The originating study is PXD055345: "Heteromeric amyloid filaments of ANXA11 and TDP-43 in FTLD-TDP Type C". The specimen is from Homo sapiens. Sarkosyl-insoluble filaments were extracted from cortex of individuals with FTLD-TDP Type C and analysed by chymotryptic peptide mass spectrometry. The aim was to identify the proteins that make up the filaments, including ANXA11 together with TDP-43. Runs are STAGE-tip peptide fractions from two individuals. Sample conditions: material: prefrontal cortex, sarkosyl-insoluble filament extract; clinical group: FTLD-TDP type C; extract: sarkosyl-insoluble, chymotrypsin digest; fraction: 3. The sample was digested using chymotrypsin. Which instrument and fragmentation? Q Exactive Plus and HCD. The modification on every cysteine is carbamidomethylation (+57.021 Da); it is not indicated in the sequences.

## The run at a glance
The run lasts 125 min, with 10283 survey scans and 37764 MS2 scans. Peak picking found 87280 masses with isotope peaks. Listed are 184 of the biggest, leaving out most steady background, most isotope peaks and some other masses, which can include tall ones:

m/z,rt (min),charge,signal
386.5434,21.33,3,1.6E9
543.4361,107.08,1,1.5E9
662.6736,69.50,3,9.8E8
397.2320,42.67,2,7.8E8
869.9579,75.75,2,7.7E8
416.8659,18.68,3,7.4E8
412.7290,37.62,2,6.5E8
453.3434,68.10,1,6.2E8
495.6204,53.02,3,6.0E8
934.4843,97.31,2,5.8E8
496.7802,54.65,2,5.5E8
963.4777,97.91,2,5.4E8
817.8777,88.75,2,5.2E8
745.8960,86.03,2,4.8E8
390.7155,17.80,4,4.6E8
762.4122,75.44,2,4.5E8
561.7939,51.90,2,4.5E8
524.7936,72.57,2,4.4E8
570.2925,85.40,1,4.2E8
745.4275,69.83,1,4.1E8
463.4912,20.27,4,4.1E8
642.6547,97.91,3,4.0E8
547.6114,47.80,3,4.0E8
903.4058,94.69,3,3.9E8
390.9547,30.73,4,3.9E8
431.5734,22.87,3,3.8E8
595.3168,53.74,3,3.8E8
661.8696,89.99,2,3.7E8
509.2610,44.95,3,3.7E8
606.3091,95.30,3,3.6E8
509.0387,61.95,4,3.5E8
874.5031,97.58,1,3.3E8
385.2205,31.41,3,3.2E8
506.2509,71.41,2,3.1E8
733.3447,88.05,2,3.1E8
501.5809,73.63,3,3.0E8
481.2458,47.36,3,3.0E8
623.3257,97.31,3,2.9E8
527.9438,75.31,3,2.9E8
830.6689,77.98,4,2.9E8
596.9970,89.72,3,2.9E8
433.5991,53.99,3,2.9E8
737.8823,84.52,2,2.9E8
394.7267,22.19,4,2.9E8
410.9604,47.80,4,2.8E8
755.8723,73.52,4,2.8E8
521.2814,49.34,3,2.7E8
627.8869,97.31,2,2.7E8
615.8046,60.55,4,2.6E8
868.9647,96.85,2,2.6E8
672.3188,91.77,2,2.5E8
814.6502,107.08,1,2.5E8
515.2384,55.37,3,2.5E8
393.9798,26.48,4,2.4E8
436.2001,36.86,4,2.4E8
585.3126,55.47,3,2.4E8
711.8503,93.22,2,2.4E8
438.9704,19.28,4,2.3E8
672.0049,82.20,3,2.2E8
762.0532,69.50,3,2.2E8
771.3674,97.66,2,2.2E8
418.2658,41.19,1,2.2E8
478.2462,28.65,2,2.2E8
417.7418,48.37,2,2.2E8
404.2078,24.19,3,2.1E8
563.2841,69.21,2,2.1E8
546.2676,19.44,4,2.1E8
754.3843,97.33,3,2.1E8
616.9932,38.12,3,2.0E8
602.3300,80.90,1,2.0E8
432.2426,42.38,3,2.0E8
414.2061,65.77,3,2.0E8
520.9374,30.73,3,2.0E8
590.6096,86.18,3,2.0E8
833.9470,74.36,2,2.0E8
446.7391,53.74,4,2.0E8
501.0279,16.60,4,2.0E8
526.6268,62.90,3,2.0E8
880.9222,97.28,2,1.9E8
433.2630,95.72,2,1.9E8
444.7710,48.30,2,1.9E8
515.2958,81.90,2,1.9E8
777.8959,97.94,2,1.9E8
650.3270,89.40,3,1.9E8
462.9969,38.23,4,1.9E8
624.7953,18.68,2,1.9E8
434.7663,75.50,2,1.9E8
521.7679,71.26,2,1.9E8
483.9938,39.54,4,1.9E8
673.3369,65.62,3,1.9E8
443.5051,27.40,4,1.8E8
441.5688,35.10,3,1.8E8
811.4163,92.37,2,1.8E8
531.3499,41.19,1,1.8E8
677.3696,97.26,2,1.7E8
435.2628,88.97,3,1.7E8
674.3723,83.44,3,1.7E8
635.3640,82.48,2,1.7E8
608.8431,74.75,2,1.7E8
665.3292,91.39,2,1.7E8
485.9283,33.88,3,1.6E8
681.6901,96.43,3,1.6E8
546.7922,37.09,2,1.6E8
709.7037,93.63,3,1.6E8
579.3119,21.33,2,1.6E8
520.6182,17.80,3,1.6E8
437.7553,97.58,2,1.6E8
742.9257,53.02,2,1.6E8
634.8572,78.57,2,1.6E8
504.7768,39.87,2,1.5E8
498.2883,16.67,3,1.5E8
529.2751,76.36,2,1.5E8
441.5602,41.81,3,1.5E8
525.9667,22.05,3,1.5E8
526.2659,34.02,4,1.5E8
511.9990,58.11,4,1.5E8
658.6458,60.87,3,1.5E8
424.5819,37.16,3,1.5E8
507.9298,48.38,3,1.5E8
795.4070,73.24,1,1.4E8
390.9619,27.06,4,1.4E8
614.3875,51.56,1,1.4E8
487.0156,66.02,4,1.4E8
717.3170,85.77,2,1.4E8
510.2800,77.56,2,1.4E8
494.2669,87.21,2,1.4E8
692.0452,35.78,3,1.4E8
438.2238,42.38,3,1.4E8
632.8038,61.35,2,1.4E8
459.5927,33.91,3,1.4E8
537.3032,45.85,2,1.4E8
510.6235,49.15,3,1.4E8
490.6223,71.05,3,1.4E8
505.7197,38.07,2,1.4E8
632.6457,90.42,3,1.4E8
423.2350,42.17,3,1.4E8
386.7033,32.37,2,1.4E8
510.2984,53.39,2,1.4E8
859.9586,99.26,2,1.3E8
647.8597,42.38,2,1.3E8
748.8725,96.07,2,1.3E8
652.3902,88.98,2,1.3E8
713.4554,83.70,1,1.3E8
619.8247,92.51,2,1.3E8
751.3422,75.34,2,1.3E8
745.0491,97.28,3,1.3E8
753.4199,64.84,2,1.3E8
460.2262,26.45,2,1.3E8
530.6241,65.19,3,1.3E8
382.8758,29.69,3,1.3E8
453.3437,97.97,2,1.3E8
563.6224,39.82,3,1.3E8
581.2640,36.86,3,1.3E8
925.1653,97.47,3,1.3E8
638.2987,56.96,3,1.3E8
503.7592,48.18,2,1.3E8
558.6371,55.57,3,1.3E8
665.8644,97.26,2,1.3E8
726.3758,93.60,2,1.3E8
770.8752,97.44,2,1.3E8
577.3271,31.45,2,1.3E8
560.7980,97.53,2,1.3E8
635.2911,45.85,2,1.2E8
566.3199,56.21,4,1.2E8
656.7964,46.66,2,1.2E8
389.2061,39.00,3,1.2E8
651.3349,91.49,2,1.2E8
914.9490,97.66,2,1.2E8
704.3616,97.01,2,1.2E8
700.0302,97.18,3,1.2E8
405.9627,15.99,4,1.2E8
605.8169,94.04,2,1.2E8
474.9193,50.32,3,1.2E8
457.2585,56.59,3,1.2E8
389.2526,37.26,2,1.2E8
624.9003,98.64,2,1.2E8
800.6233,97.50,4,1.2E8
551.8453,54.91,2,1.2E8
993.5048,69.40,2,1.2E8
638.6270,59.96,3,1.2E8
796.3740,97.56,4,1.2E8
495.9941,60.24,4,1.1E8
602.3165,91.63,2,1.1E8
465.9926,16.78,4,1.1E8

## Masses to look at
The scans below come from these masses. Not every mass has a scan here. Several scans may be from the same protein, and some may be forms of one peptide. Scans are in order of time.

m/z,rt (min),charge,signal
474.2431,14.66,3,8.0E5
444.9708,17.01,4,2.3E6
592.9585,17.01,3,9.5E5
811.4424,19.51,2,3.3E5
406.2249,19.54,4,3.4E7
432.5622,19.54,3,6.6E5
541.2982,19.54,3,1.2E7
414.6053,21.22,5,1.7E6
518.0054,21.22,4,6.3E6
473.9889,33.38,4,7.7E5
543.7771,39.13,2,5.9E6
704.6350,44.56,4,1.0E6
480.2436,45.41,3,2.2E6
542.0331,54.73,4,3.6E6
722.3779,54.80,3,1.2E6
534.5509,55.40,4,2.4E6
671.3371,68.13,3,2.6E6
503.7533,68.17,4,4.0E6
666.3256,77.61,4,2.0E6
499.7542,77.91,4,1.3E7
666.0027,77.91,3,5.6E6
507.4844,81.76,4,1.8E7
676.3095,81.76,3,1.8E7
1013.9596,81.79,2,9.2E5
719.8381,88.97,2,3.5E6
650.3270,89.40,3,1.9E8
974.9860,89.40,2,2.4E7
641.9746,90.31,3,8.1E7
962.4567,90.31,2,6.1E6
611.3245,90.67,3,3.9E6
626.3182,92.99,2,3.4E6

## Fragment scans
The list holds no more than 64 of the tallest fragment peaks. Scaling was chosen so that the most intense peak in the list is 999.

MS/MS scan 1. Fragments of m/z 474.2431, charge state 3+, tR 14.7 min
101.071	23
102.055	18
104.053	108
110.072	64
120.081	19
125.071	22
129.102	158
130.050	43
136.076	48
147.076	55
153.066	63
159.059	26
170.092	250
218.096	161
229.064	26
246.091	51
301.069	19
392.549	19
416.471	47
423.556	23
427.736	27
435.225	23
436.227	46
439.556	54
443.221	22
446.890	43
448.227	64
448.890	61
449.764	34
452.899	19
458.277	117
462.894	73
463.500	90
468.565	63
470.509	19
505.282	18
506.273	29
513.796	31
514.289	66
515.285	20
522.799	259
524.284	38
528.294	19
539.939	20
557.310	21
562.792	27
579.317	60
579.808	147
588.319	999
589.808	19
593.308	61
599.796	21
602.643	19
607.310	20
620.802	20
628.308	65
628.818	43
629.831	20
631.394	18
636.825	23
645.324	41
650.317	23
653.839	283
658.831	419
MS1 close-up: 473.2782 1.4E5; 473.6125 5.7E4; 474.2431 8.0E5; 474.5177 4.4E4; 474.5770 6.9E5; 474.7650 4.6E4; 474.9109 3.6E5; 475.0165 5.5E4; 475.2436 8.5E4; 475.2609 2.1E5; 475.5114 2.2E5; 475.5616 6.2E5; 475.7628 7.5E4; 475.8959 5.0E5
Peak assignments: y1 +Q at 147.076, y5 at 631.394, y7²⁺ +QR at 458.277, y8²⁺ +E at 522.799, y9²⁺ +M at 588.319, y9³⁺ at 392.549, y10²⁺ +M at 653.839, y10³⁺ at 436.227, b2 +NM at 246.091, y1-NH3 at 130.050, y7-NH3²⁺ at 449.764, y8-H2O²⁺ at 513.796, y8-NH3²⁺ at 514.289, y9-H2O²⁺ at 579.317, y9-NH3²⁺ at 579.808, y10-NH3²⁺ at 645.324, b2-NH3 at 229.064, b10-H2O²⁺ at 628.818, a2 at 218.096, precursor-NH3³⁺ at 468.565, imm(Q) at 101.071, imm(E) at 102.055, imm(M) at 104.053
Proposed peptides:
1. NMMEQRKRVTQ (0.99)

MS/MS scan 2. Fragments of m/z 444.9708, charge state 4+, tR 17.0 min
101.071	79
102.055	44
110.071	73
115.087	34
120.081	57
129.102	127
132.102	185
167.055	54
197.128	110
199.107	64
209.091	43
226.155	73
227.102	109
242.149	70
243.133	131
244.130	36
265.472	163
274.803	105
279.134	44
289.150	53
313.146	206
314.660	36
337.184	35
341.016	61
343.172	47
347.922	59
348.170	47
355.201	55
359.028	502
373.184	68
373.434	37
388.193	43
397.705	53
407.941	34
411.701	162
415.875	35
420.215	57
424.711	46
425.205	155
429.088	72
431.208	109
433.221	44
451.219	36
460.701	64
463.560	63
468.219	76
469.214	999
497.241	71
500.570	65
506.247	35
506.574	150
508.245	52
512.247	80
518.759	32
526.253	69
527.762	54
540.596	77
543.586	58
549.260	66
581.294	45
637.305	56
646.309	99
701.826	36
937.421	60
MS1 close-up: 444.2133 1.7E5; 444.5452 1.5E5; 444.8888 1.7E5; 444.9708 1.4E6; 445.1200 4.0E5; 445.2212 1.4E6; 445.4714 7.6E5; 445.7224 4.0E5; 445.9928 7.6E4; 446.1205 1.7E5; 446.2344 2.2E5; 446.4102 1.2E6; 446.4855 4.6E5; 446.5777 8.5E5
Peak assignments: y1 +L at 132.102, b5²⁺ at 314.660, b6²⁺ +G at 343.172, b7²⁺ +H at 411.701, b7³⁺ at 274.803, b8 +D at 937.421, b8²⁺ at 469.214, b8³⁺ at 313.146, b10³⁺ +PK at 388.193, b11²⁺ +E at 646.309, b11³⁺ at 431.208, b12³⁺ +P at 463.560, b13³⁺ +E at 506.574, b14³⁺ +Q at 549.260, y2-H2O at 242.149, y2-NH3 at 243.133, b8-NH3²⁺ at 460.701, b11-H2O²⁺ at 637.305, internal EP-CO at 199.107, internal EP-H2O at 209.091, internal PK at 226.155, internal EP at 227.102, internal PKEPE at 581.294, imm(Q) at 101.071, imm(E) at 102.055, imm(H) at 110.071
Proposed peptides:
1. RRGEEGHDPKEPEQL (0.99)

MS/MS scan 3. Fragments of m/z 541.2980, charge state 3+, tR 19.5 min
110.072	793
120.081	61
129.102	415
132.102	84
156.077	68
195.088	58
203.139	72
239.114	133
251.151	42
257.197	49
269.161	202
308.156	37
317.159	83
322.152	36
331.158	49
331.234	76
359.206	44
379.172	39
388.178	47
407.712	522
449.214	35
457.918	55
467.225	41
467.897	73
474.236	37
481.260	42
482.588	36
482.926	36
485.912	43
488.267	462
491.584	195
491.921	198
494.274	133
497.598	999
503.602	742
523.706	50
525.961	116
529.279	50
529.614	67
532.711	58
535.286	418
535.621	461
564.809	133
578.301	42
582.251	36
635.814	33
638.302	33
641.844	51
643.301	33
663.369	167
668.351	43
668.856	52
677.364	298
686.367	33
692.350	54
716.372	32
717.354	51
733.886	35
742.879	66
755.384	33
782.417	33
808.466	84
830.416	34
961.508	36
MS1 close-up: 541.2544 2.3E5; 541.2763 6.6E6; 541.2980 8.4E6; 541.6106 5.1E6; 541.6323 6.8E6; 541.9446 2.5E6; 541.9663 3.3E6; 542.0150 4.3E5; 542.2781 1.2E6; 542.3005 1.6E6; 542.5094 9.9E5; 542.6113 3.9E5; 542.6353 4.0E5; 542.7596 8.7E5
Peak assignments: y1 +L at 132.102, y2 +H at 269.161, y5 +PGA at 494.274, y8 +SVK at 808.466, b7²⁺ at 407.712, b10²⁺ +SVK at 564.809, b12²⁺ +PG at 641.844, b13²⁺ +A at 677.364, y2-H2O at 251.151, b13-NH3²⁺ at 668.856, precursor-NH3³⁺ at 535.621, imm(H) at 110.072
Proposed peptides:
1. RAVSREDSVKPGAHL (0.90)

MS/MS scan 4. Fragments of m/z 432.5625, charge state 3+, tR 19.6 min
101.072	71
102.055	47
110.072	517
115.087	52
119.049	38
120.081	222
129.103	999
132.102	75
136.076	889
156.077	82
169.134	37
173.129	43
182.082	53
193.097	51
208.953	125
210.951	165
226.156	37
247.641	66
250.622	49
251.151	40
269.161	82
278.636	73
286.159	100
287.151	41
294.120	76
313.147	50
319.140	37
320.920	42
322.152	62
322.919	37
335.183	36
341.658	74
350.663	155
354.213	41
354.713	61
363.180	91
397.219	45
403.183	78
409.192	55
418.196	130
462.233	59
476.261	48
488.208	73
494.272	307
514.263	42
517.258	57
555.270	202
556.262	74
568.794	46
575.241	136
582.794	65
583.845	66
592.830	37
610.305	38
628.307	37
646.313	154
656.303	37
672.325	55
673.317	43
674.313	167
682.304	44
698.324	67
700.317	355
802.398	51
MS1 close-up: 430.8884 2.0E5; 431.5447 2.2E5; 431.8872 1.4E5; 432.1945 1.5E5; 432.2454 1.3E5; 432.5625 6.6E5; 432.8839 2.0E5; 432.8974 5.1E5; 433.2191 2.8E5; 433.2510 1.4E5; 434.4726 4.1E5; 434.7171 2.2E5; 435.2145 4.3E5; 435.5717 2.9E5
Compared with scan 3, the neutral mass is about 326.21 Da lighter. The two peak together, so the shorter may have broken off the longer in the ion source. Recurring here: scan 3's y1, y2 and y5. Shifted by that mass, divided by the ion's charge: scan 3's b13²⁺ to 514.263 (b10²⁺ here).
Peak assignments: y1 +L at 132.102, y2 +H at 269.161, y4 +GA at 397.219, y5 +P at 494.272, y5²⁺ at 247.641, b4 at 488.208, b5 +S at 575.241, b6 +V at 674.313, b7 +K at 802.398, b10²⁺ +PGA at 514.263, b11²⁺ +H at 582.794, y2-H2O at 251.151, b6-H2O at 656.303, a6 at 646.313, internal KPGA at 354.213, internal PGAH at 363.180, imm(E) at 102.055, imm(H) at 110.072
Proposed peptides:
1. SREDSVKPGAHL (0.99)

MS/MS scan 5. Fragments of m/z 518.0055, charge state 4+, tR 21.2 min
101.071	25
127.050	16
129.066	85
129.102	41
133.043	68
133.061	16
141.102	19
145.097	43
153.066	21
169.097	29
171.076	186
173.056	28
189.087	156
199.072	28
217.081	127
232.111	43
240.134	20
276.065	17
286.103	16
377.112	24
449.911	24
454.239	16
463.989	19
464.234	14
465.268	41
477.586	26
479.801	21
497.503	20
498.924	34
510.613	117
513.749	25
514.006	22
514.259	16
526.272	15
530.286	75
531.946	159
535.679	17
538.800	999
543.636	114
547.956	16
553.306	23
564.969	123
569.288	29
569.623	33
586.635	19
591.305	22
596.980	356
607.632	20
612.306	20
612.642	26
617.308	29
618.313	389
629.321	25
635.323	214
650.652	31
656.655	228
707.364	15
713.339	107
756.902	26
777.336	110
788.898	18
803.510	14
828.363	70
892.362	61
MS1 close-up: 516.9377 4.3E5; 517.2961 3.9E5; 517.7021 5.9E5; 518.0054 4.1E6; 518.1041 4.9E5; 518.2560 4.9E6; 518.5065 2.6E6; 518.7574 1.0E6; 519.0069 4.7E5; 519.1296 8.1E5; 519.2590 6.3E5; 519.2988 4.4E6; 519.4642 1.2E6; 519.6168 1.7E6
Peak assignments: y9²⁺ at 538.800, y11³⁺ +RD at 449.911, y12³⁺ +M(+15.99) at 498.924, y13³⁺ +V at 531.946, y14³⁺ +V at 564.969, y15³⁺ +C at 618.313, y15⁴⁺ at 463.989, y16³⁺ +D at 656.655, b2 +TD at 217.081, b3 +C at 377.112, y9-NH3²⁺ at 530.286, y13-NH3²⁺ at 788.898, b2-H2O at 199.072, a2 at 189.087, precursor-NH3⁴⁺ at 513.749, internal DC at 276.065, imm(Q) at 101.071, imm(C(cam)) at 133.043
Proposed peptides:
1. TDCVVM(+15.99)RDPQTKRSRGF (0.95)

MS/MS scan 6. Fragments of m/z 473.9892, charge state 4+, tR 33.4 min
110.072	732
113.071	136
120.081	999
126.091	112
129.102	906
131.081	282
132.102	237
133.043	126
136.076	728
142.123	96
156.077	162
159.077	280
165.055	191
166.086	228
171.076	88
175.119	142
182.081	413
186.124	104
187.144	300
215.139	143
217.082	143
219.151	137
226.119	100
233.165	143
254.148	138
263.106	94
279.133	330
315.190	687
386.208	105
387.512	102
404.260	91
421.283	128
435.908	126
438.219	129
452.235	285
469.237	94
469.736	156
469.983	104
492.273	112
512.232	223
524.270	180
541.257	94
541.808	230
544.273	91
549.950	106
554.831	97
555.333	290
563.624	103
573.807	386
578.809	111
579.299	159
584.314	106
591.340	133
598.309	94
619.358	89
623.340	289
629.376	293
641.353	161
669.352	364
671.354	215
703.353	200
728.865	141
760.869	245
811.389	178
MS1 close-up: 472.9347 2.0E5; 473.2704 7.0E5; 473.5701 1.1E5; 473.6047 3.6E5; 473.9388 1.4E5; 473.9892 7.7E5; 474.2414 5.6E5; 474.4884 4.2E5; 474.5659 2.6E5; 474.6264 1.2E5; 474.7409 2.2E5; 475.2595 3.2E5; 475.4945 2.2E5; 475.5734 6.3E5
Peak assignments: y1 +R at 175.119, y3 +TK at 404.260, y5 +PQ at 629.376, y5²⁺ at 315.190, y8²⁺ +M(+15.99)RD at 524.270, y9²⁺ +V at 573.807, y10²⁺ +V at 623.340, y11²⁺ +C at 703.353, y11³⁺ at 469.237, y12²⁺ +D at 760.869, y13²⁺ +T at 811.389, y13³⁺ at 541.257, b2 +GT at 159.077, y8-CH4SO²⁺ at 492.273, y9-CH4SO²⁺ at 541.808, y10-CH4SO²⁺ at 591.340, y11-CH4SO²⁺ at 671.354, y12-CH4SO²⁺ at 728.865, b3-H2O at 254.148, a2 at 131.081, precursor-NH3⁴⁺ at 469.736, imm(C(cam)) at 133.043, precursor-NH3⁴⁺ isotope at 469.983
Proposed peptides:
1. GTLTDCVVM(+15.99)RDPQTKR (0.99)

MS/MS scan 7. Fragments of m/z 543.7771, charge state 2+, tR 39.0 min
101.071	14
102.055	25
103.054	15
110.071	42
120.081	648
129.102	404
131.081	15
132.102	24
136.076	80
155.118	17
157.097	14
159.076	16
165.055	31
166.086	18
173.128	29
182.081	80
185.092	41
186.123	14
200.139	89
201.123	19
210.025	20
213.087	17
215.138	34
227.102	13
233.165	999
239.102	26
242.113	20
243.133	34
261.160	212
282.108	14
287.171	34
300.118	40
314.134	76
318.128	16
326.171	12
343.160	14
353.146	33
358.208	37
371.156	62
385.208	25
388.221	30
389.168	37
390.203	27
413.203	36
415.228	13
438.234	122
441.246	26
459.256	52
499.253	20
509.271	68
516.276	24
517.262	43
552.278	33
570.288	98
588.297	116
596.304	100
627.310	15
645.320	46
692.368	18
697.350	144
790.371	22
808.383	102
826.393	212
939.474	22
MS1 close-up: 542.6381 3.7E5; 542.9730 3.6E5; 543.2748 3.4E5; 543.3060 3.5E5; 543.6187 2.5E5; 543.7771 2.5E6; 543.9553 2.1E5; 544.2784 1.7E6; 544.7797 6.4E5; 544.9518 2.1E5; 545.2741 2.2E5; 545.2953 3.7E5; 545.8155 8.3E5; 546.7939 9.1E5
Peak assignments: y1 +Y at 182.081, y2 +G at 239.102, y4 +KA at 438.234, y5 +A at 509.271, y6 +S at 596.304, y7 +T at 697.350, y8 +E at 826.393, y9 +I at 939.474, b2 +FI at 261.160, b3 +E at 390.203, y8-H2O at 808.383, a2 at 233.165, internal SA-CO at 131.081, internal SA at 159.076, internal AK at 200.139, internal IE-CO at 215.138, internal IE at 243.133, internal SAK at 287.171, internal ETS-H2O at 300.118, internal ETS at 318.128, internal SAKA at 358.208, internal TSAK at 388.221, internal ETSA at 389.168, imm(E) at 102.055, imm(F) at 120.081, imm(Y) at 136.076
Proposed peptides:
1. FIETSAKAGY (0.99)

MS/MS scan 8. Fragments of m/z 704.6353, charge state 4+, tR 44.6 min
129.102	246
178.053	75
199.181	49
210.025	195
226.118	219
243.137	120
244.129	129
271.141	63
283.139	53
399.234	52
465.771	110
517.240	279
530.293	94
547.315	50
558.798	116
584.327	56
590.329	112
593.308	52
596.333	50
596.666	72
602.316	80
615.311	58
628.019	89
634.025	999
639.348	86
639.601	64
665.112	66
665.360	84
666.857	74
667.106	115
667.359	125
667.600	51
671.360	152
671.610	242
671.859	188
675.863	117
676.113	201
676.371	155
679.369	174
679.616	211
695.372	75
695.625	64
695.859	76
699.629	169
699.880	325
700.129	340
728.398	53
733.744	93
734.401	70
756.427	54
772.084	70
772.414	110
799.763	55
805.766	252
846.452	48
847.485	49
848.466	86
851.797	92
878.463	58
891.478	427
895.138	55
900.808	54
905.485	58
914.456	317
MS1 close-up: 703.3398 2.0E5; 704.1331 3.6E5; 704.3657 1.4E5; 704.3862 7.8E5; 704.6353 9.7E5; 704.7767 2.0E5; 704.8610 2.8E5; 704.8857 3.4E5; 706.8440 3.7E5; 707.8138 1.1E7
Peak assignments: y8²⁺ at 465.771, y9²⁺ +E at 530.293, y16³⁺ at 634.025, y19³⁺ +LAD at 733.744, y20³⁺ +D at 772.084, y21³⁺ +T at 805.766, y22³⁺ +K at 848.466, y23⁴⁺ +N at 665.112, y24³⁺ +G at 905.485, y24⁴⁺ at 679.369, b3 +VGN at 271.141, b4 +K at 399.234, b6 +TD at 615.311, b7 +L at 728.398, b9 +AD at 914.456, b23³⁺ at 851.797, y2-H2O at 243.137, a2 at 129.102, precursor-H2O⁴⁺ at 699.629, precursor-NH3⁴⁺ at 699.880, y23⁴⁺ isotope at 665.360, y24⁴⁺ isotope at 679.616, precursor-NH3⁴⁺ isotope at 700.129, y20³⁺ isotope at 772.414
Proposed peptides:
1. VGNKTDLADKRQVSIEEGERKAKEL selected as M+2 (0.90)

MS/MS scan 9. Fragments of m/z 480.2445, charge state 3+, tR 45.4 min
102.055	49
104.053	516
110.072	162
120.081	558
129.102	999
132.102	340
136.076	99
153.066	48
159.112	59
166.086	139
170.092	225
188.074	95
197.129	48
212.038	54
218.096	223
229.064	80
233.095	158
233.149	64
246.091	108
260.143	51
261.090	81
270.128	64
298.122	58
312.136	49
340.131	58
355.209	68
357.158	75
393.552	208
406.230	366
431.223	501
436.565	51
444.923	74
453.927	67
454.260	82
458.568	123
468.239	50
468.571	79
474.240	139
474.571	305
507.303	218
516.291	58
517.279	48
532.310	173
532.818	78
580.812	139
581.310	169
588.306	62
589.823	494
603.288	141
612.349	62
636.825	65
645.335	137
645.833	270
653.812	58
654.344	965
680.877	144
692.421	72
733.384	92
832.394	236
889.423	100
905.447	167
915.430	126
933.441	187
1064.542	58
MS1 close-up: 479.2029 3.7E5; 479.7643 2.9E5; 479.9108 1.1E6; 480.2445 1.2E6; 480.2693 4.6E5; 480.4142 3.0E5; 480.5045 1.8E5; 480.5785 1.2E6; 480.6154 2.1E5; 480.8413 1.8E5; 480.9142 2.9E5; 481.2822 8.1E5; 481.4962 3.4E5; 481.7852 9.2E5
Peak assignments: y1 +F at 166.086, y4 +KRG at 507.303, y6 +GK at 692.421, y8²⁺ +QS at 454.260, y9²⁺ +R at 532.310, y9³⁺ at 355.209, y10²⁺ +D at 589.823, y10³⁺ at 393.552, y11²⁺ +E at 654.344, y11³⁺ at 436.565, b2 +ME at 261.090, y10-H2O²⁺ at 580.812, y10-NH3²⁺ at 581.310, y11-H2O²⁺ at 645.335, y11-NH3²⁺ at 645.833, a2 at 233.095, precursor-H2O³⁺ at 474.240, precursor-NH3³⁺ at 474.571, imm(E) at 102.055, imm(M) at 104.053, imm(F) at 120.081
Proposed peptides:
1. MEDRQSGKKRGF (0.99)

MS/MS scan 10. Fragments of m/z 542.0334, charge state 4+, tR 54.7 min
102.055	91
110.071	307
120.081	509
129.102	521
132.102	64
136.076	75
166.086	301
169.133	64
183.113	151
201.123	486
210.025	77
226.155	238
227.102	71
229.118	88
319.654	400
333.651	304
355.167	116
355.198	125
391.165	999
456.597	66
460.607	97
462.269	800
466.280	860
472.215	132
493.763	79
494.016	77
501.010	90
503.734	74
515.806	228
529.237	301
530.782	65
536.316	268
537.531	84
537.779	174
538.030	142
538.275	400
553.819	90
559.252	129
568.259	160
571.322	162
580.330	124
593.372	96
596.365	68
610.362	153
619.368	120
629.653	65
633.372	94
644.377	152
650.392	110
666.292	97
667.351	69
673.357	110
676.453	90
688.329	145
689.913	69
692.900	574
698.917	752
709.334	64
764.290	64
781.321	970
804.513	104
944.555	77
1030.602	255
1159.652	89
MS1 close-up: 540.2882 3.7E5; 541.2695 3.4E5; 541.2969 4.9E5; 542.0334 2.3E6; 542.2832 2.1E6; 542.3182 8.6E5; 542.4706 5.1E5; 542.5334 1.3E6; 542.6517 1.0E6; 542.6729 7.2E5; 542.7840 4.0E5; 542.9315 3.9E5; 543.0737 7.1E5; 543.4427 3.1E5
Peak assignments: y1 +F at 166.086, y5 at 676.453, y5³⁺ at 226.155, y6 +Q at 804.513, y8 +PE at 1030.602, y8²⁺ at 515.806, y9 +E at 1159.652, y9²⁺ at 580.330, y10²⁺ +K at 644.377, y11²⁺ +P at 692.900, y11³⁺ at 462.269, b4 at 472.215, b5 +G at 529.237, b6 +H at 666.292, b6²⁺ at 333.651, b7 +D at 781.321, b7²⁺ at 391.165, b9²⁺ +PK at 503.734, b10²⁺ +E at 568.259, b16³⁺ at 629.653, b17³⁺ +L at 667.351, y9-H2O²⁺ at 571.322, b7-NH3 at 764.290, b10-H2O²⁺ at 559.252, precursor-H2O⁴⁺ at 537.531, precursor-NH3⁴⁺ at 537.779, internal EP at 227.102, internal PKE at 355.198, imm(E) at 102.055, imm(H) at 110.071, imm(F) at 120.081, precursor-NH3⁴⁺ isotope at 538.030
Proposed peptides:
1. RGEEGHDPKEPEQLRKLF (0.99)

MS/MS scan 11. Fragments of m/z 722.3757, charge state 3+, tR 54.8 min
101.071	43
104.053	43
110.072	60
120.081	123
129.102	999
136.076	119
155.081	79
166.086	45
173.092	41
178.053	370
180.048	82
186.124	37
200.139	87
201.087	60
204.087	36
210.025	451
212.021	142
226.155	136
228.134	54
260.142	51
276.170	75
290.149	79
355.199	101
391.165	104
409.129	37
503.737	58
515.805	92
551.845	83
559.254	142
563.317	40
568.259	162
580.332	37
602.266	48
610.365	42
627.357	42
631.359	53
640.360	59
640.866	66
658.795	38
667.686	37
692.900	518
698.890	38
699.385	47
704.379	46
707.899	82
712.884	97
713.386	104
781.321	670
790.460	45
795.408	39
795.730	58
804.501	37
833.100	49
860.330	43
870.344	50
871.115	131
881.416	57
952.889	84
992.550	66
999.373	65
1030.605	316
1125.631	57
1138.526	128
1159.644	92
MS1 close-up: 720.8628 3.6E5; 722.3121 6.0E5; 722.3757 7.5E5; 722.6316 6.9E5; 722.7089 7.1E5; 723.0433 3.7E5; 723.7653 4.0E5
Same neutral mass as scan 10, at another charge and at about the same time. The peaks in common include scan 10's b10²⁺, y1, y6, y8, y8²⁺, y9, y9²⁺ and y11²⁺.
Peak assignments: y1 +F at 166.086, y6 at 804.501, y8 +PE at 1030.605, y8²⁺ at 515.805, y9 +E at 1159.644, y9²⁺ at 580.332, y11²⁺ +PK at 692.900, b7 at 781.321, b7²⁺ at 391.165, b9²⁺ +PK at 503.737, b10²⁺ +E at 568.259, b10-H2O²⁺ at 559.254, internal PKE at 355.199, imm(Q) at 101.071, imm(H) at 110.072, imm(F) at 120.081
Proposed peptides:
1. RGEEGHDPKEPEQLRKLF (0.90)

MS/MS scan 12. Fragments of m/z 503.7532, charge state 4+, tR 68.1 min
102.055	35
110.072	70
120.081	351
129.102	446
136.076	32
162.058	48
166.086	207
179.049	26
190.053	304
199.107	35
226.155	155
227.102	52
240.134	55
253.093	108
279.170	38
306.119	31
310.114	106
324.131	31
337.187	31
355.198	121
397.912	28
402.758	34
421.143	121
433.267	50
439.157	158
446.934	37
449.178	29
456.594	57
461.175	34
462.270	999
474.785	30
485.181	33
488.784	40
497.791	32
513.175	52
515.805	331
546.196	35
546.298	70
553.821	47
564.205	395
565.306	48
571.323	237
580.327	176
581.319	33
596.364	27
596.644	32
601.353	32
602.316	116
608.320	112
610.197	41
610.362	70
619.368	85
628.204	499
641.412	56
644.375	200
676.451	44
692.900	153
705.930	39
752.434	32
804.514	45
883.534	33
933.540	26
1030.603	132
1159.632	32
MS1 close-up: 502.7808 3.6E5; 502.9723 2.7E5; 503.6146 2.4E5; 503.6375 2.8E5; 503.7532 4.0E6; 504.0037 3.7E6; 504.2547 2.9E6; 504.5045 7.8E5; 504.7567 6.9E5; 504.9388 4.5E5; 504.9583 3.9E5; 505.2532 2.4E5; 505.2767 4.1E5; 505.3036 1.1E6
Peak assignments: y1 +F at 166.086, y2 +L at 279.170, y5 +LRK at 676.451, y5³⁺ at 226.155, y6 +Q at 804.514, y6²⁺ at 402.758, y8 +PE at 1030.603, y8²⁺ at 515.805, y9²⁺ +E at 580.327, y10²⁺ +K at 644.375, y11²⁺ +P at 692.900, y11³⁺ at 462.270, y13³⁺ +HD at 546.298, y14³⁺ +G at 565.306, y15³⁺ +E at 608.320, b1 +(+42.01)-M(+15.99) at 190.053, b4 +EGH at 513.175, b5 +D at 628.204, y9-H2O²⁺ at 571.323, b4-CH4SO at 449.178, b5-CH4SO at 564.205, b5-H2O at 610.197, a1 at 162.058, a4 at 485.181, internal EP-CO at 199.107, internal EP at 227.102, internal HD at 253.093, internal EGH-H2O at 306.119, internal GHD at 310.114, internal EGH at 324.131, internal PKE-H2O at 337.187, internal PKE at 355.198, internal EGHD at 439.157, imm(E) at 102.055, imm(H) at 110.072, imm(F) at 120.081
Proposed peptides:
1. (+42.01)-M(+15.99)EGHDPKEPEQLRKLF (0.99)

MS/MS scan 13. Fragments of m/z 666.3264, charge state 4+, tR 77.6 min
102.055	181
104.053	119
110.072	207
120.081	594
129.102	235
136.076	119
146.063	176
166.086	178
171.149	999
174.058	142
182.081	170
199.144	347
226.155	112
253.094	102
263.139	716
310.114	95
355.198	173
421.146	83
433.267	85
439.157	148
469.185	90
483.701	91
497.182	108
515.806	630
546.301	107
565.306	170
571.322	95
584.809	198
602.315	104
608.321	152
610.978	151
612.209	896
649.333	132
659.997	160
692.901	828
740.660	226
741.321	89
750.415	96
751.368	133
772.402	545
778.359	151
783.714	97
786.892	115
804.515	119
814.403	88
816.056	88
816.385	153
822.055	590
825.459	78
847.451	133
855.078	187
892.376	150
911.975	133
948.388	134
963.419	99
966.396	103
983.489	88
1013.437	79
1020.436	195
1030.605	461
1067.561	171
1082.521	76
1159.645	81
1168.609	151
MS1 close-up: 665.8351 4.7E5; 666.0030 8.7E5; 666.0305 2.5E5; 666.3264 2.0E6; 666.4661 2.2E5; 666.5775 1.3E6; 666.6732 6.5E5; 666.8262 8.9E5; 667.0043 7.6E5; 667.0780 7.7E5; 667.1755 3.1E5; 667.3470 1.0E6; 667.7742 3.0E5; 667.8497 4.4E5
Peak assignments: y7 at 825.459, y10 +GGQ at 1067.561, y11 +T at 1168.609, y11²⁺ at 584.809, y12²⁺ +E at 649.333, y14²⁺ +GF at 751.368, y15²⁺ +A at 786.892, y22³⁺ at 783.714, y23³⁺ +D at 822.055, y24³⁺ +V at 855.078, b2 +VV at 199.144, b8 at 814.403, a2 at 171.149, imm(E) at 102.055, imm(H) at 110.072, imm(F) at 120.081
Proposed peptides:
1. VVDASRGEFEAGFETGGQTREHGLL (0.90)

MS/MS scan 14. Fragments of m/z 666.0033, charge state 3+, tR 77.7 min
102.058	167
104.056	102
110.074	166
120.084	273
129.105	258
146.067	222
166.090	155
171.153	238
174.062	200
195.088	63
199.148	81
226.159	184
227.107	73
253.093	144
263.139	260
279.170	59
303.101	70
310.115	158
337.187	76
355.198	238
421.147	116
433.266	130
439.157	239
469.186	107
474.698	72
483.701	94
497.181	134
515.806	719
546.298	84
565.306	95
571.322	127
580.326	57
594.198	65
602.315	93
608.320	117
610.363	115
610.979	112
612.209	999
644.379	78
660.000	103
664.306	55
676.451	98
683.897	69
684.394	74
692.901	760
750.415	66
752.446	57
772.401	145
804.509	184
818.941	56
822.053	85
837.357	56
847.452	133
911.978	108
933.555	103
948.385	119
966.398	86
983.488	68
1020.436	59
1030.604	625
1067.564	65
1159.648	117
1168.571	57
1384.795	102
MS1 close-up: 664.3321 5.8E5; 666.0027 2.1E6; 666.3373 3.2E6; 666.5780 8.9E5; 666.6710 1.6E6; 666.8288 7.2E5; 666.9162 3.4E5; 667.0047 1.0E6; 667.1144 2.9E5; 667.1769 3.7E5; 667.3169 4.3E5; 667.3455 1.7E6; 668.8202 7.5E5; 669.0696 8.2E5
Relative to scan 12, this peptide measures about 16.00 Da lighter. Recurring here: that scan's y8, y8²⁺, y9²⁺, y10²⁺, y11²⁺, y13³⁺, y14³⁺ and y15³⁺. Moved by the same mass: scan 12's b4 to 497.181, b5 to 612.209.
Peak assignments: y2 +LF at 279.170, y5 +LRK at 676.451, y6 +Q at 804.509, y7 +E at 933.555, y8 +P at 1030.604, y8²⁺ at 515.806, y9 +E at 1159.648, y9²⁺ at 580.326, y10²⁺ +K at 644.379, y11 +P at 1384.795, y11²⁺ at 692.901, y12²⁺ +D at 750.415, y13²⁺ +H at 818.941, y13³⁺ at 546.298, y14²⁺ +G at 847.452, y14³⁺ at 565.306, y15²⁺ +E at 911.978, y15³⁺ at 608.320, b2 +(+42.01)-ME at 303.101, b4 +GH at 497.181, b5 +D at 612.209, b7 +PK at 837.357, b8 +E at 966.398, b8²⁺ at 483.701, y9-H2O²⁺ at 571.322, y11-H2O²⁺ at 683.897, y11-NH3²⁺ at 684.394, b5-H2O at 594.198, b8-H2O at 948.385, b8-H2O²⁺ at 474.698, a4 at 469.186, precursor-H2O³⁺ at 660.000, internal GH at 195.088, internal HD at 253.093, internal GHD at 310.115, internal PKE-H2O at 337.187, internal PKE at 355.198, internal EGHD at 439.157, internal PEQLRK at 752.446
Proposed peptides:
1. (+42.01)-MEGHDPKEPEQLRKLF (0.99)

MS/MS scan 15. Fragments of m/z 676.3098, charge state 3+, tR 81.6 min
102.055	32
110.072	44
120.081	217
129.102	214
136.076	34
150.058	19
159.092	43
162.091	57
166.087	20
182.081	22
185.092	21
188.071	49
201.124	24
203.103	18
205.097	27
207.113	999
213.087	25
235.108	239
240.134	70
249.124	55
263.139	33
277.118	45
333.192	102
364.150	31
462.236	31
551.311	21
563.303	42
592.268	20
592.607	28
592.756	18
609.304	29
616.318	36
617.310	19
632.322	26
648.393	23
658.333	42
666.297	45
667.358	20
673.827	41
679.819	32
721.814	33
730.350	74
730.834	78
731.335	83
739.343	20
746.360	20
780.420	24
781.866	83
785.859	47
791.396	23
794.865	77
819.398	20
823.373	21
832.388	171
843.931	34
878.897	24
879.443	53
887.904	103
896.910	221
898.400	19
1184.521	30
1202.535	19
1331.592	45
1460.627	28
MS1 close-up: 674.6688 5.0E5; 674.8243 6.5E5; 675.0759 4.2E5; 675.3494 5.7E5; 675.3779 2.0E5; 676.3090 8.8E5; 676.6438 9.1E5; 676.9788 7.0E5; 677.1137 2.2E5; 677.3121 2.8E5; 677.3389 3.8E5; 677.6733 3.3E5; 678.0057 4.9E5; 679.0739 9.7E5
Peak assignments: y1 +W at 205.097, y2 +K at 333.192, y3 +E at 462.236, y4 +F at 609.304, y5 +H at 746.360, y9²⁺ at 616.318, y10²⁺ +D at 673.827, y11²⁺ +D at 731.335, y12²⁺ +T at 781.866, y13²⁺ +T at 832.388, y14²⁺ +E at 896.910, b2 +SF at 235.108, b3 +E at 364.150, y14-H2O²⁺ at 887.904, a2 at 207.113, internal TT-H2O at 185.092, internal SL at 201.124, internal TT at 203.103, internal FE-CO at 249.124, internal FE at 277.118, imm(E) at 102.055, imm(H) at 110.072, imm(F) at 120.081, imm(W) at 159.092
Proposed peptides:
1. SFETTDDSLREHFEKW (0.99)

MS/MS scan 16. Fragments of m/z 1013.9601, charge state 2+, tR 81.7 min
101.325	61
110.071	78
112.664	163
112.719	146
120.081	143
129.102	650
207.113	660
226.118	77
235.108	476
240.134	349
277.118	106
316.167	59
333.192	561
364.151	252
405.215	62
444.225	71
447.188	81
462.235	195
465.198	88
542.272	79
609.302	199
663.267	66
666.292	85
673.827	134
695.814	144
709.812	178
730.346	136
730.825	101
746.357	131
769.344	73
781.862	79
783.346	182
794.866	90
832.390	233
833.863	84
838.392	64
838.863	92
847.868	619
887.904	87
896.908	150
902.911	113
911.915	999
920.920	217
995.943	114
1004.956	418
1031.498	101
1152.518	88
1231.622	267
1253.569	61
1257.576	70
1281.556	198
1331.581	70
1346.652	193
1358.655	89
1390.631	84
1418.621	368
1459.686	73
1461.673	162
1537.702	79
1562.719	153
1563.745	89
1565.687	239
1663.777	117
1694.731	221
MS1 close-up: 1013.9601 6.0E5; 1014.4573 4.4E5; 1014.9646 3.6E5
Same neutral mass as scan 15, in a different charge state and at about the same time. The peaks in common include that scan's y2, y3, y4, y5, y10²⁺, y12²⁺, y13²⁺ and y14²⁺.
Peak assignments: y2 +KW at 333.192, y3 +E at 462.235, y4 +F at 609.302, y5 +H at 746.357, y7 +RE at 1031.498, y9 +SL at 1231.622, y10 +D at 1346.652, y10²⁺ at 673.827, y11 +D at 1461.673, y12 +T at 1562.719, y12²⁺ at 781.862, y13 +T at 1663.777, y13²⁺ at 832.390, y14²⁺ +E at 896.908, b2 +SF at 235.108, b3 +E at 364.151, b4 +T at 465.198, b10 at 1152.518, b11 +E at 1281.556, b12 +H at 1418.621, b12²⁺ at 709.812, b13 +F at 1565.687, b13²⁺ at 783.346, b14 +E at 1694.731, b14²⁺ at 847.868, b15²⁺ +K at 911.915, y2-NH3 at 316.167, y3-H2O at 444.225, y14-H2O²⁺ at 887.904, b4-H2O at 447.188, b6-H2O at 663.267, b14-H2O²⁺ at 838.863, b15-H2O²⁺ at 902.911, a2 at 207.113, a11 at 1253.569, a12 at 1390.631, precursor-H2O²⁺ at 1004.956, internal FE at 277.118, internal FEK at 405.215, internal HFEK at 542.272, imm(H) at 110.071, imm(F) at 120.081
Proposed peptides:
1. SFETTDDSLREHFEKW (0.99)

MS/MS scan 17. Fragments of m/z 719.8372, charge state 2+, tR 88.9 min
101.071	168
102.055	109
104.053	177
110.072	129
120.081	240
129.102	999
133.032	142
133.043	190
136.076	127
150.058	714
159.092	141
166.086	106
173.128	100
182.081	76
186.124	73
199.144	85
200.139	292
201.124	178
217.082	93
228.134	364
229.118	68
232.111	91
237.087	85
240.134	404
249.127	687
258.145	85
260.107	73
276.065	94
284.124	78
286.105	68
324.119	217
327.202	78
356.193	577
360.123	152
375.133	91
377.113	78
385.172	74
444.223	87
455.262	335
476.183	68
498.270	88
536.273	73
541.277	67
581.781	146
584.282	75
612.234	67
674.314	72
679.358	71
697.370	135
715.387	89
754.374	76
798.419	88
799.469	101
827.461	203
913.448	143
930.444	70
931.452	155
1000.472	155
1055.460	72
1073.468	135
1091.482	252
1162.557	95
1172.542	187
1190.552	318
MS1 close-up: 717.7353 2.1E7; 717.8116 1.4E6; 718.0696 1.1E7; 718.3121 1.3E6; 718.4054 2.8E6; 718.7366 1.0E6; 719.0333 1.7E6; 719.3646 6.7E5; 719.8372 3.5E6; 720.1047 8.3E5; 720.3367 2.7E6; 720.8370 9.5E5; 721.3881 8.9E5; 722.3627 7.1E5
Peak assignments: y1 +M at 150.058, y2 +V at 249.127, b2 +EK at 258.145, b3 +W at 444.223, b8 at 931.452, b9 +C at 1091.482, b10 +V at 1190.552, b2-H2O at 240.134, b5-H2O at 584.282, b6-H2O at 697.370, b7-H2O at 798.419, b8-H2O at 913.448, b9-H2O at 1073.468, b10-H2O at 1172.542, a1 at 102.055, a10 at 1162.557, internal DCV at 375.133, internal TDC at 377.113, internal TDCV at 476.183, imm(M) at 104.053, imm(C(cam)) at 133.043, imm(W) at 159.092
Proposed peptides:
1. EKWGTLTDCVVM (0.99)

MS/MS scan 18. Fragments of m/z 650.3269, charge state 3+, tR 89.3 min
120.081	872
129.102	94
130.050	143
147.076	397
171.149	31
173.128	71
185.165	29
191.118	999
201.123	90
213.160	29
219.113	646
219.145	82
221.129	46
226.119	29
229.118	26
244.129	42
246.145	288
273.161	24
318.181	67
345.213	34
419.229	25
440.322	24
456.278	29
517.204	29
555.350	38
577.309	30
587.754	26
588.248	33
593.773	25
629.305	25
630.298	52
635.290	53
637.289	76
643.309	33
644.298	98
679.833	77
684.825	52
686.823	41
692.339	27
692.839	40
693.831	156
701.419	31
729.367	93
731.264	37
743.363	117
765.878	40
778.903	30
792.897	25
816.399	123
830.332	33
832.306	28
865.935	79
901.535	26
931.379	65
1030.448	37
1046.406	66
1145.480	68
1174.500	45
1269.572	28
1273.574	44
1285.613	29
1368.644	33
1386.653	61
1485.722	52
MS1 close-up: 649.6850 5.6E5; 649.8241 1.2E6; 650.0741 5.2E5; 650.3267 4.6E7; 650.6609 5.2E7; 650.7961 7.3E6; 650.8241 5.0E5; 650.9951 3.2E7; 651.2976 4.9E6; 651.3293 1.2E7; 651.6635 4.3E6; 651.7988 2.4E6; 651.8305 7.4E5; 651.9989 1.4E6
Peak assignments: y1 +Q at 147.076, y2 +V at 246.145, y3 +V at 345.213, y6 +DKI at 701.419, y8 +TV at 901.535, y10²⁺ +HD at 577.309, y12²⁺ +DD at 692.339, y13²⁺ +F at 765.878, y14²⁺ +T at 816.399, y15²⁺ +V at 865.935, b2 +AF at 219.113, b3 +V at 318.181, b4 +T at 419.229, y1-NH3 at 130.050, y2-NH3 at 229.118, a2 at 191.118, internal VT-CO at 173.128, internal IV-CO at 185.165, internal VT at 201.123, internal IV at 213.160, internal DK at 244.129, internal KIVV at 440.322, internal VDKI at 456.278, imm(F) at 120.081, y12²⁺ isotope at 692.839
Proposed peptides:
1. AFVTFDDHDTVDKIVVQ (0.99)

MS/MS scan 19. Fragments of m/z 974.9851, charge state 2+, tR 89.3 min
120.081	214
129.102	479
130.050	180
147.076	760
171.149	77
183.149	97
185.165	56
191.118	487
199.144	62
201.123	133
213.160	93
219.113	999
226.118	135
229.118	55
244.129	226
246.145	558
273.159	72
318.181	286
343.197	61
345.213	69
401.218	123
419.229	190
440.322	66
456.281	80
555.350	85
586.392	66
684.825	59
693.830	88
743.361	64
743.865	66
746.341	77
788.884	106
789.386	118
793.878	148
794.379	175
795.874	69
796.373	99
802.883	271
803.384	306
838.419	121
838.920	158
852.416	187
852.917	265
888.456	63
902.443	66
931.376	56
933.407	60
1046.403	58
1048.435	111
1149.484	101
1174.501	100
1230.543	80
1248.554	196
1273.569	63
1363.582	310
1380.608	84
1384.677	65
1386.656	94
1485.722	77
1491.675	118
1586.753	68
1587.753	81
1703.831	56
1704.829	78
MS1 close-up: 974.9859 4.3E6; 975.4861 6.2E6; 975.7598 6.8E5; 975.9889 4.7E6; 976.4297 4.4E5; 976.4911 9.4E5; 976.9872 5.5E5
The same neutral mass as scan 18, at another charge and at about the same time. Shared peaks include scan 18's b2, b3, b4, y1, y2 and y3.
Peak assignments: y1 +Q at 147.076, y2 +V at 246.145, y3 +V at 345.213, y5 +KI at 586.392, b2 +AF at 219.113, b3 +V at 318.181, b4 +T at 419.229, b8 at 933.407, b9 +D at 1048.435, b10 +T at 1149.484, b11 +V at 1248.554, b12 +D at 1363.582, b13 +K at 1491.675, b13²⁺ at 746.341, b14²⁺ +I at 802.883, b15 +V at 1703.831, b15²⁺ at 852.416, y1-NH3 at 130.050, y2-NH3 at 229.118, b4-H2O at 401.218, b11-H2O at 1230.543, b14-H2O at 1586.753, b14-H2O²⁺ at 793.878, a2 at 191.118, internal VV-CO at 171.149, internal IV-CO at 185.165, internal VV at 199.144, internal VT at 201.123, internal IV at 213.160, internal DK at 244.129, internal VDK at 343.197, internal KIVV at 440.322, internal VDKI at 456.281, imm(F) at 120.081, b14-H2O²⁺ isotope at 794.379, b14²⁺ isotope at 803.384, b15²⁺ isotope at 852.917, b14-H2O isotope at 1587.753, b15 isotope at 1704.829
Proposed peptides:
1. AFVTFDDHDTVDKIVVQ (0.99)

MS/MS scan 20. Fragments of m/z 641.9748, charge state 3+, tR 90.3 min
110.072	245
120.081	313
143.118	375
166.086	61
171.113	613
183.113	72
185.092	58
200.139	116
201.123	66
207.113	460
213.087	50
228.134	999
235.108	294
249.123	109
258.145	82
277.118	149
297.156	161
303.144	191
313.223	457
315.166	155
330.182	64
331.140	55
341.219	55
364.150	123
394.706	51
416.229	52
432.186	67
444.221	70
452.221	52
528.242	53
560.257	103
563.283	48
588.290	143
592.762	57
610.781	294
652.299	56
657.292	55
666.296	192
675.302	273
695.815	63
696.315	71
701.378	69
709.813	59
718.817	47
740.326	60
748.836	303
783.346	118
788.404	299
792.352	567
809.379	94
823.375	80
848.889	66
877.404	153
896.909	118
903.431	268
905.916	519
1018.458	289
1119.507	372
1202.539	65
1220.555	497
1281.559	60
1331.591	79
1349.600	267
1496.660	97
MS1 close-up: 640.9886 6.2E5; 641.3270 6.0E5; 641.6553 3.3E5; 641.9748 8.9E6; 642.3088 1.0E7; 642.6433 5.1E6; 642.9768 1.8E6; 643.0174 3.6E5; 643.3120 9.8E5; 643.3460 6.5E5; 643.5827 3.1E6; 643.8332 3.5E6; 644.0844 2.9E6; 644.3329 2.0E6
Peak assignments: y1 +F at 166.086, y2 +H at 303.144, y3 +E at 432.186, y4 +R at 588.290, y5 +L at 701.378, y6 +S at 788.404, y6²⁺ at 394.706, y7 +D at 903.431, y7²⁺ at 452.221, y8 +D at 1018.458, y9 +T at 1119.507, y9²⁺ at 560.257, y10 +T at 1220.555, y10²⁺ at 610.781, y11 +E at 1349.600, y11²⁺ at 675.302, y12 +F at 1496.660, y12²⁺ at 748.836, y13²⁺ +S at 792.352, y14²⁺ +L at 848.889, y15²⁺ +G at 877.404, y16²⁺ +G at 905.916, b2 +IG at 171.113, b3 +G at 228.134, b4 +L at 341.219, y10-H2O at 1202.539, y11-H2O at 1331.591, y11-H2O²⁺ at 666.296, y12-NH3²⁺ at 740.326, y13-H2O²⁺ at 783.346, y16-H2O²⁺ at 896.909, a2 at 143.118, a3 at 200.139, a4 at 313.223, internal LS-H2O at 183.113, internal LS at 201.123, internal SF-CO at 207.113, internal SF at 235.108, internal FE-CO at 249.123, internal GLS at 258.145, internal FE at 277.118, internal GGLS at 315.166, internal SFE at 364.150, imm(H) at 110.072, imm(F) at 120.081
Proposed peptides:
1. IGGLSFETTDDSLREHF (0.99)

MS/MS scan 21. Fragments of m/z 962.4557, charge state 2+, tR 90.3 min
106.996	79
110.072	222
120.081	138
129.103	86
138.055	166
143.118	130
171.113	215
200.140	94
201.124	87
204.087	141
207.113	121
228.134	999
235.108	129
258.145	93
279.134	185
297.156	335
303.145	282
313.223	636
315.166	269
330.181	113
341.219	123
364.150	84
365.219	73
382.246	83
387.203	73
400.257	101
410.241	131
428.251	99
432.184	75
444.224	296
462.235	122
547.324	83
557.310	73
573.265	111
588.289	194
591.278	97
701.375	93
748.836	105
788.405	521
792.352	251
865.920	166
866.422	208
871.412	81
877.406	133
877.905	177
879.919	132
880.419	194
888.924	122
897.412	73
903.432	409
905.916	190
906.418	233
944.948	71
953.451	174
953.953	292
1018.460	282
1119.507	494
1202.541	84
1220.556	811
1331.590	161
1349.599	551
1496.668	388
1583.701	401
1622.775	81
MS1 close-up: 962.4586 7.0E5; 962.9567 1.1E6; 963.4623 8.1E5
The same neutral mass as scan 20, at another charge and at about the same time. Recurring here: that scan's y9, y10, y11, y12, y12²⁺, y13²⁺, y15²⁺ and y16²⁺.
Peak assignments: y2 +HF at 303.145, y3 +E at 432.184, y4 +R at 588.289, y5 +L at 701.375, y6 +S at 788.405, y7 +D at 903.432, y8 +D at 1018.460, y9 +T at 1119.507, y10 +T at 1220.556, y11 +E at 1349.599, y12 +F at 1496.668, y12²⁺ at 748.836, y13 +S at 1583.701, y13²⁺ at 792.352, y15²⁺ +GL at 877.406, y16²⁺ +G at 905.916, b2 +IG at 171.113, b3 +G at 228.134, b4 +L at 341.219, b5 +S at 428.251, b16²⁺ at 879.919, y10-H2O at 1202.541, y11-H2O at 1331.590, y16-NH3²⁺ at 897.412, b5-H2O at 410.241, b6-H2O at 557.310, b16-NH3²⁺ at 871.412, a2 at 143.118, a3 at 200.140, a4 at 313.223, a5 at 400.257, precursor-H2O²⁺ at 953.451, precursor-NH3²⁺ at 953.953, internal LS at 201.124, internal SF-CO at 207.113, internal SF at 235.108, internal GLS at 258.145, internal GGLS at 315.166, internal SFE at 364.150, imm(H) at 110.072, imm(F) at 120.081, y15²⁺ isotope at 877.905, b16²⁺ isotope at 880.419, y16²⁺ isotope at 906.418
Proposed peptides:
1. IGGLSFETTDDSLREHF (0.99)

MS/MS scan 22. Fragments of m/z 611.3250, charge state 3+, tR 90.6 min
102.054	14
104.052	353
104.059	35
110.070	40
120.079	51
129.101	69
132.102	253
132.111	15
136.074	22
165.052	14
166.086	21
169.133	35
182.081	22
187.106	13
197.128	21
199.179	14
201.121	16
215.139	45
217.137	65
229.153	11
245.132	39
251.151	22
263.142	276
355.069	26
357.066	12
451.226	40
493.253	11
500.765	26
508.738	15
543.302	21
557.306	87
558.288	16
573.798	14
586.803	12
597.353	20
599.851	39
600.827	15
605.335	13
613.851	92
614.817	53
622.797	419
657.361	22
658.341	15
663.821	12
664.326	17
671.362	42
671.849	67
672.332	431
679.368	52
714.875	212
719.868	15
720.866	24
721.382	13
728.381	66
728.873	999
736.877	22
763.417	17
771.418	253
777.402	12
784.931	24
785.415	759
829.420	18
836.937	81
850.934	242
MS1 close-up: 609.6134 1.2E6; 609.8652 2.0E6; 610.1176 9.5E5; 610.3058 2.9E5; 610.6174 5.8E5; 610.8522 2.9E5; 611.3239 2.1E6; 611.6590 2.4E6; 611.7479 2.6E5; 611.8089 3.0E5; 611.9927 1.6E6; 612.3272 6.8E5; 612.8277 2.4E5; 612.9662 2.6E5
Peak assignments: y1 +L at 132.102, y2 +M at 263.142, b8²⁺ at 493.253, b11²⁺ +GSD at 622.797, b12²⁺ +V at 672.332, b13²⁺ +I at 728.873, b14²⁺ +I at 785.415, b15²⁺ +M at 850.934, y2-H2O at 245.132, y10-NH3²⁺ at 558.288, b12-NH3²⁺ at 663.821, b13-H2O²⁺ at 719.868, a2 at 201.121, internal RTER at 543.302, imm(E) at 102.054, imm(M) at 104.052, b12-NH3²⁺ isotope at 664.326
Proposed peptides:
1. IDDVRTERGSDVIIML (0.90)

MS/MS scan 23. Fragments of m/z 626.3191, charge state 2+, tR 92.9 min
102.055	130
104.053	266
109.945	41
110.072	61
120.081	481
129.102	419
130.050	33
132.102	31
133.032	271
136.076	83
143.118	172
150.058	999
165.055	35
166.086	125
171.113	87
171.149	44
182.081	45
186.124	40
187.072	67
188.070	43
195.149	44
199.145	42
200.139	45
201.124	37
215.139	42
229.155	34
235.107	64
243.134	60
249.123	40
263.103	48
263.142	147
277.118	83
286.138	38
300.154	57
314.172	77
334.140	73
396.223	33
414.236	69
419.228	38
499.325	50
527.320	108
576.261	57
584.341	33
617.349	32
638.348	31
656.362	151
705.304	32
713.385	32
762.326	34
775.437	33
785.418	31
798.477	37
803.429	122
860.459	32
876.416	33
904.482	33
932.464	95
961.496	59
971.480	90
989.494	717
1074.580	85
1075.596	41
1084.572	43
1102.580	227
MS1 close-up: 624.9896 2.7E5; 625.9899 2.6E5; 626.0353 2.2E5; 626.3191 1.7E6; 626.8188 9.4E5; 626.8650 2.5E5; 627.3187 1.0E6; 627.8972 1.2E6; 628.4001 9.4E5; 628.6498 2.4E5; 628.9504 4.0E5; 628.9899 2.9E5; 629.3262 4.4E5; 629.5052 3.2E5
Peak assignments: y1 +M at 150.058, y2 +L at 263.142, b4 at 414.236, b5 +I at 527.320, b6 +E at 656.362, b7 +F at 803.429, b8 +E at 932.464, b9 +G at 989.494, b10 +L at 1102.580, b4-H2O at 396.223, b6-H2O at 638.348, b7-H2O at 785.418, b9-H2O at 971.480, b10-H2O at 1084.572, a5 at 499.325, a7 at 775.437, a8 at 904.482, a9 at 961.496, a10 at 1074.580, internal GL-CO at 143.118, internal GL at 171.113, internal GE at 187.072, internal EI-CO at 215.139, internal EI at 243.134, internal EF-CO at 249.123, internal EF at 277.118, internal VGE at 286.138, internal GEI at 300.154, internal FEG at 334.140, imm(E) at 102.055, imm(M) at 104.053, imm(F) at 120.081
Proposed peptides:
1. KVGEIEFEGLM (0.99)

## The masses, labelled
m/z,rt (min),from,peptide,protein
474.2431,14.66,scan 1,NMMEQRKRVTQ,ADD3
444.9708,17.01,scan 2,RRGEEGHDPKEPEQL,HNRNPA3
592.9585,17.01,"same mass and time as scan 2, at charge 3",RRGEEGHDPKEPEQL,HNRNPA3
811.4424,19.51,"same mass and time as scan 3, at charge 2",RAVSREDSVKPGAHL,HNRNPA3
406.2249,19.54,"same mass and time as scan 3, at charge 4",RAVSREDSVKPGAHL,HNRNPA3
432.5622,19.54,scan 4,SREDSVKPGAHL,HNRNPA3
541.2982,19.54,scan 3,RAVSREDSVKPGAHL,HNRNPA3
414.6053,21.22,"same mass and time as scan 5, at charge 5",TDCVVM(+15.99)RDPQTKRSRGF,HNRNPA3
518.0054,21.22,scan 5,TDCVVM(+15.99)RDPQTKRSRGF,HNRNPA3
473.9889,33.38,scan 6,GTLTDCVVM(+15.99)RDPQTKR,HNRNPA3
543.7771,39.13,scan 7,FIETSAKAGY,RAB6A
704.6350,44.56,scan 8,VGNKTDLADKRQVSIEEGERKAKEL selected as M+2,RAB6A
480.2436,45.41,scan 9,MEDRQSGKKRGF,HNRNPA3
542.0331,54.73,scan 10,RGEEGHDPKEPEQLRKLF,HNRNPA3
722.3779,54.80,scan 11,RGEEGHDPKEPEQLRKLF,HNRNPA3
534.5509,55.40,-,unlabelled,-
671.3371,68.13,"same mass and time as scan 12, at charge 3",(+42.01)-M(+15.99)EGHDPKEPEQLRKLF,a variant or close relative of HNRNPA3
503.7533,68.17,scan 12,(+42.01)-M(+15.99)EGHDPKEPEQLRKLF,a variant or close relative of HNRNPA3
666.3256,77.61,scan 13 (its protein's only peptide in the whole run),VVDASRGEFEAGFETGGQTREHGLL,HBS1L (rests on one peptide)
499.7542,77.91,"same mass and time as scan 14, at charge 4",(+42.01)-MEGHDPKEPEQLRKLF,a variant or close relative of HNRNPA3
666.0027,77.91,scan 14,(+42.01)-MEGHDPKEPEQLRKLF,a variant or close relative of HNRNPA3
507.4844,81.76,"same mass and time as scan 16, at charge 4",SFETTDDSLREHFEKW,HNRNPA3
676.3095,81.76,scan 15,SFETTDDSLREHFEKW,HNRNPA3
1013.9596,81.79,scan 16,SFETTDDSLREHFEKW,HNRNPA3
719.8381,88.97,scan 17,EKWGTLTDCVVM,HNRNPA3
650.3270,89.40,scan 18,AFVTFDDHDTVDKIVVQ,HNRNPA3
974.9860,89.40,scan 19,AFVTFDDHDTVDKIVVQ,HNRNPA3
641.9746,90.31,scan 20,IGGLSFETTDDSLREHF,HNRNPA3
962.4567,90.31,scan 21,IGGLSFETTDDSLREHF,HNRNPA3
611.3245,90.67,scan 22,IDDVRTERGSDVIIML,RAB6A (or a close relative)
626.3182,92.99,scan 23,KVGEIEFEGLM,ADD3

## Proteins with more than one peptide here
- Scans 1 and 23: 2 peptides of Gamma-adducin (ADD3, Q9UEY8). These scans cover residues 50-60 and 365-375 of its 706 residues.
- Scans 2, 3, 4, 5, 6, 9, 10, 11, 12, 14, 15, 16, 17, 18, 19, 20 and 21: 12 peptides of Heterogeneous nuclear ribonucleoprotein A3 (HNRNPA3, P51991) or of its close relatives.
- Scans 7, 8 and 22: 3 peptides of Ras-related protein Rab-6A (RAB6A, P20340). These scans cover residues 108-148 and 152-161 of its 208 residues. 1 of the peptides could also come from a close relative.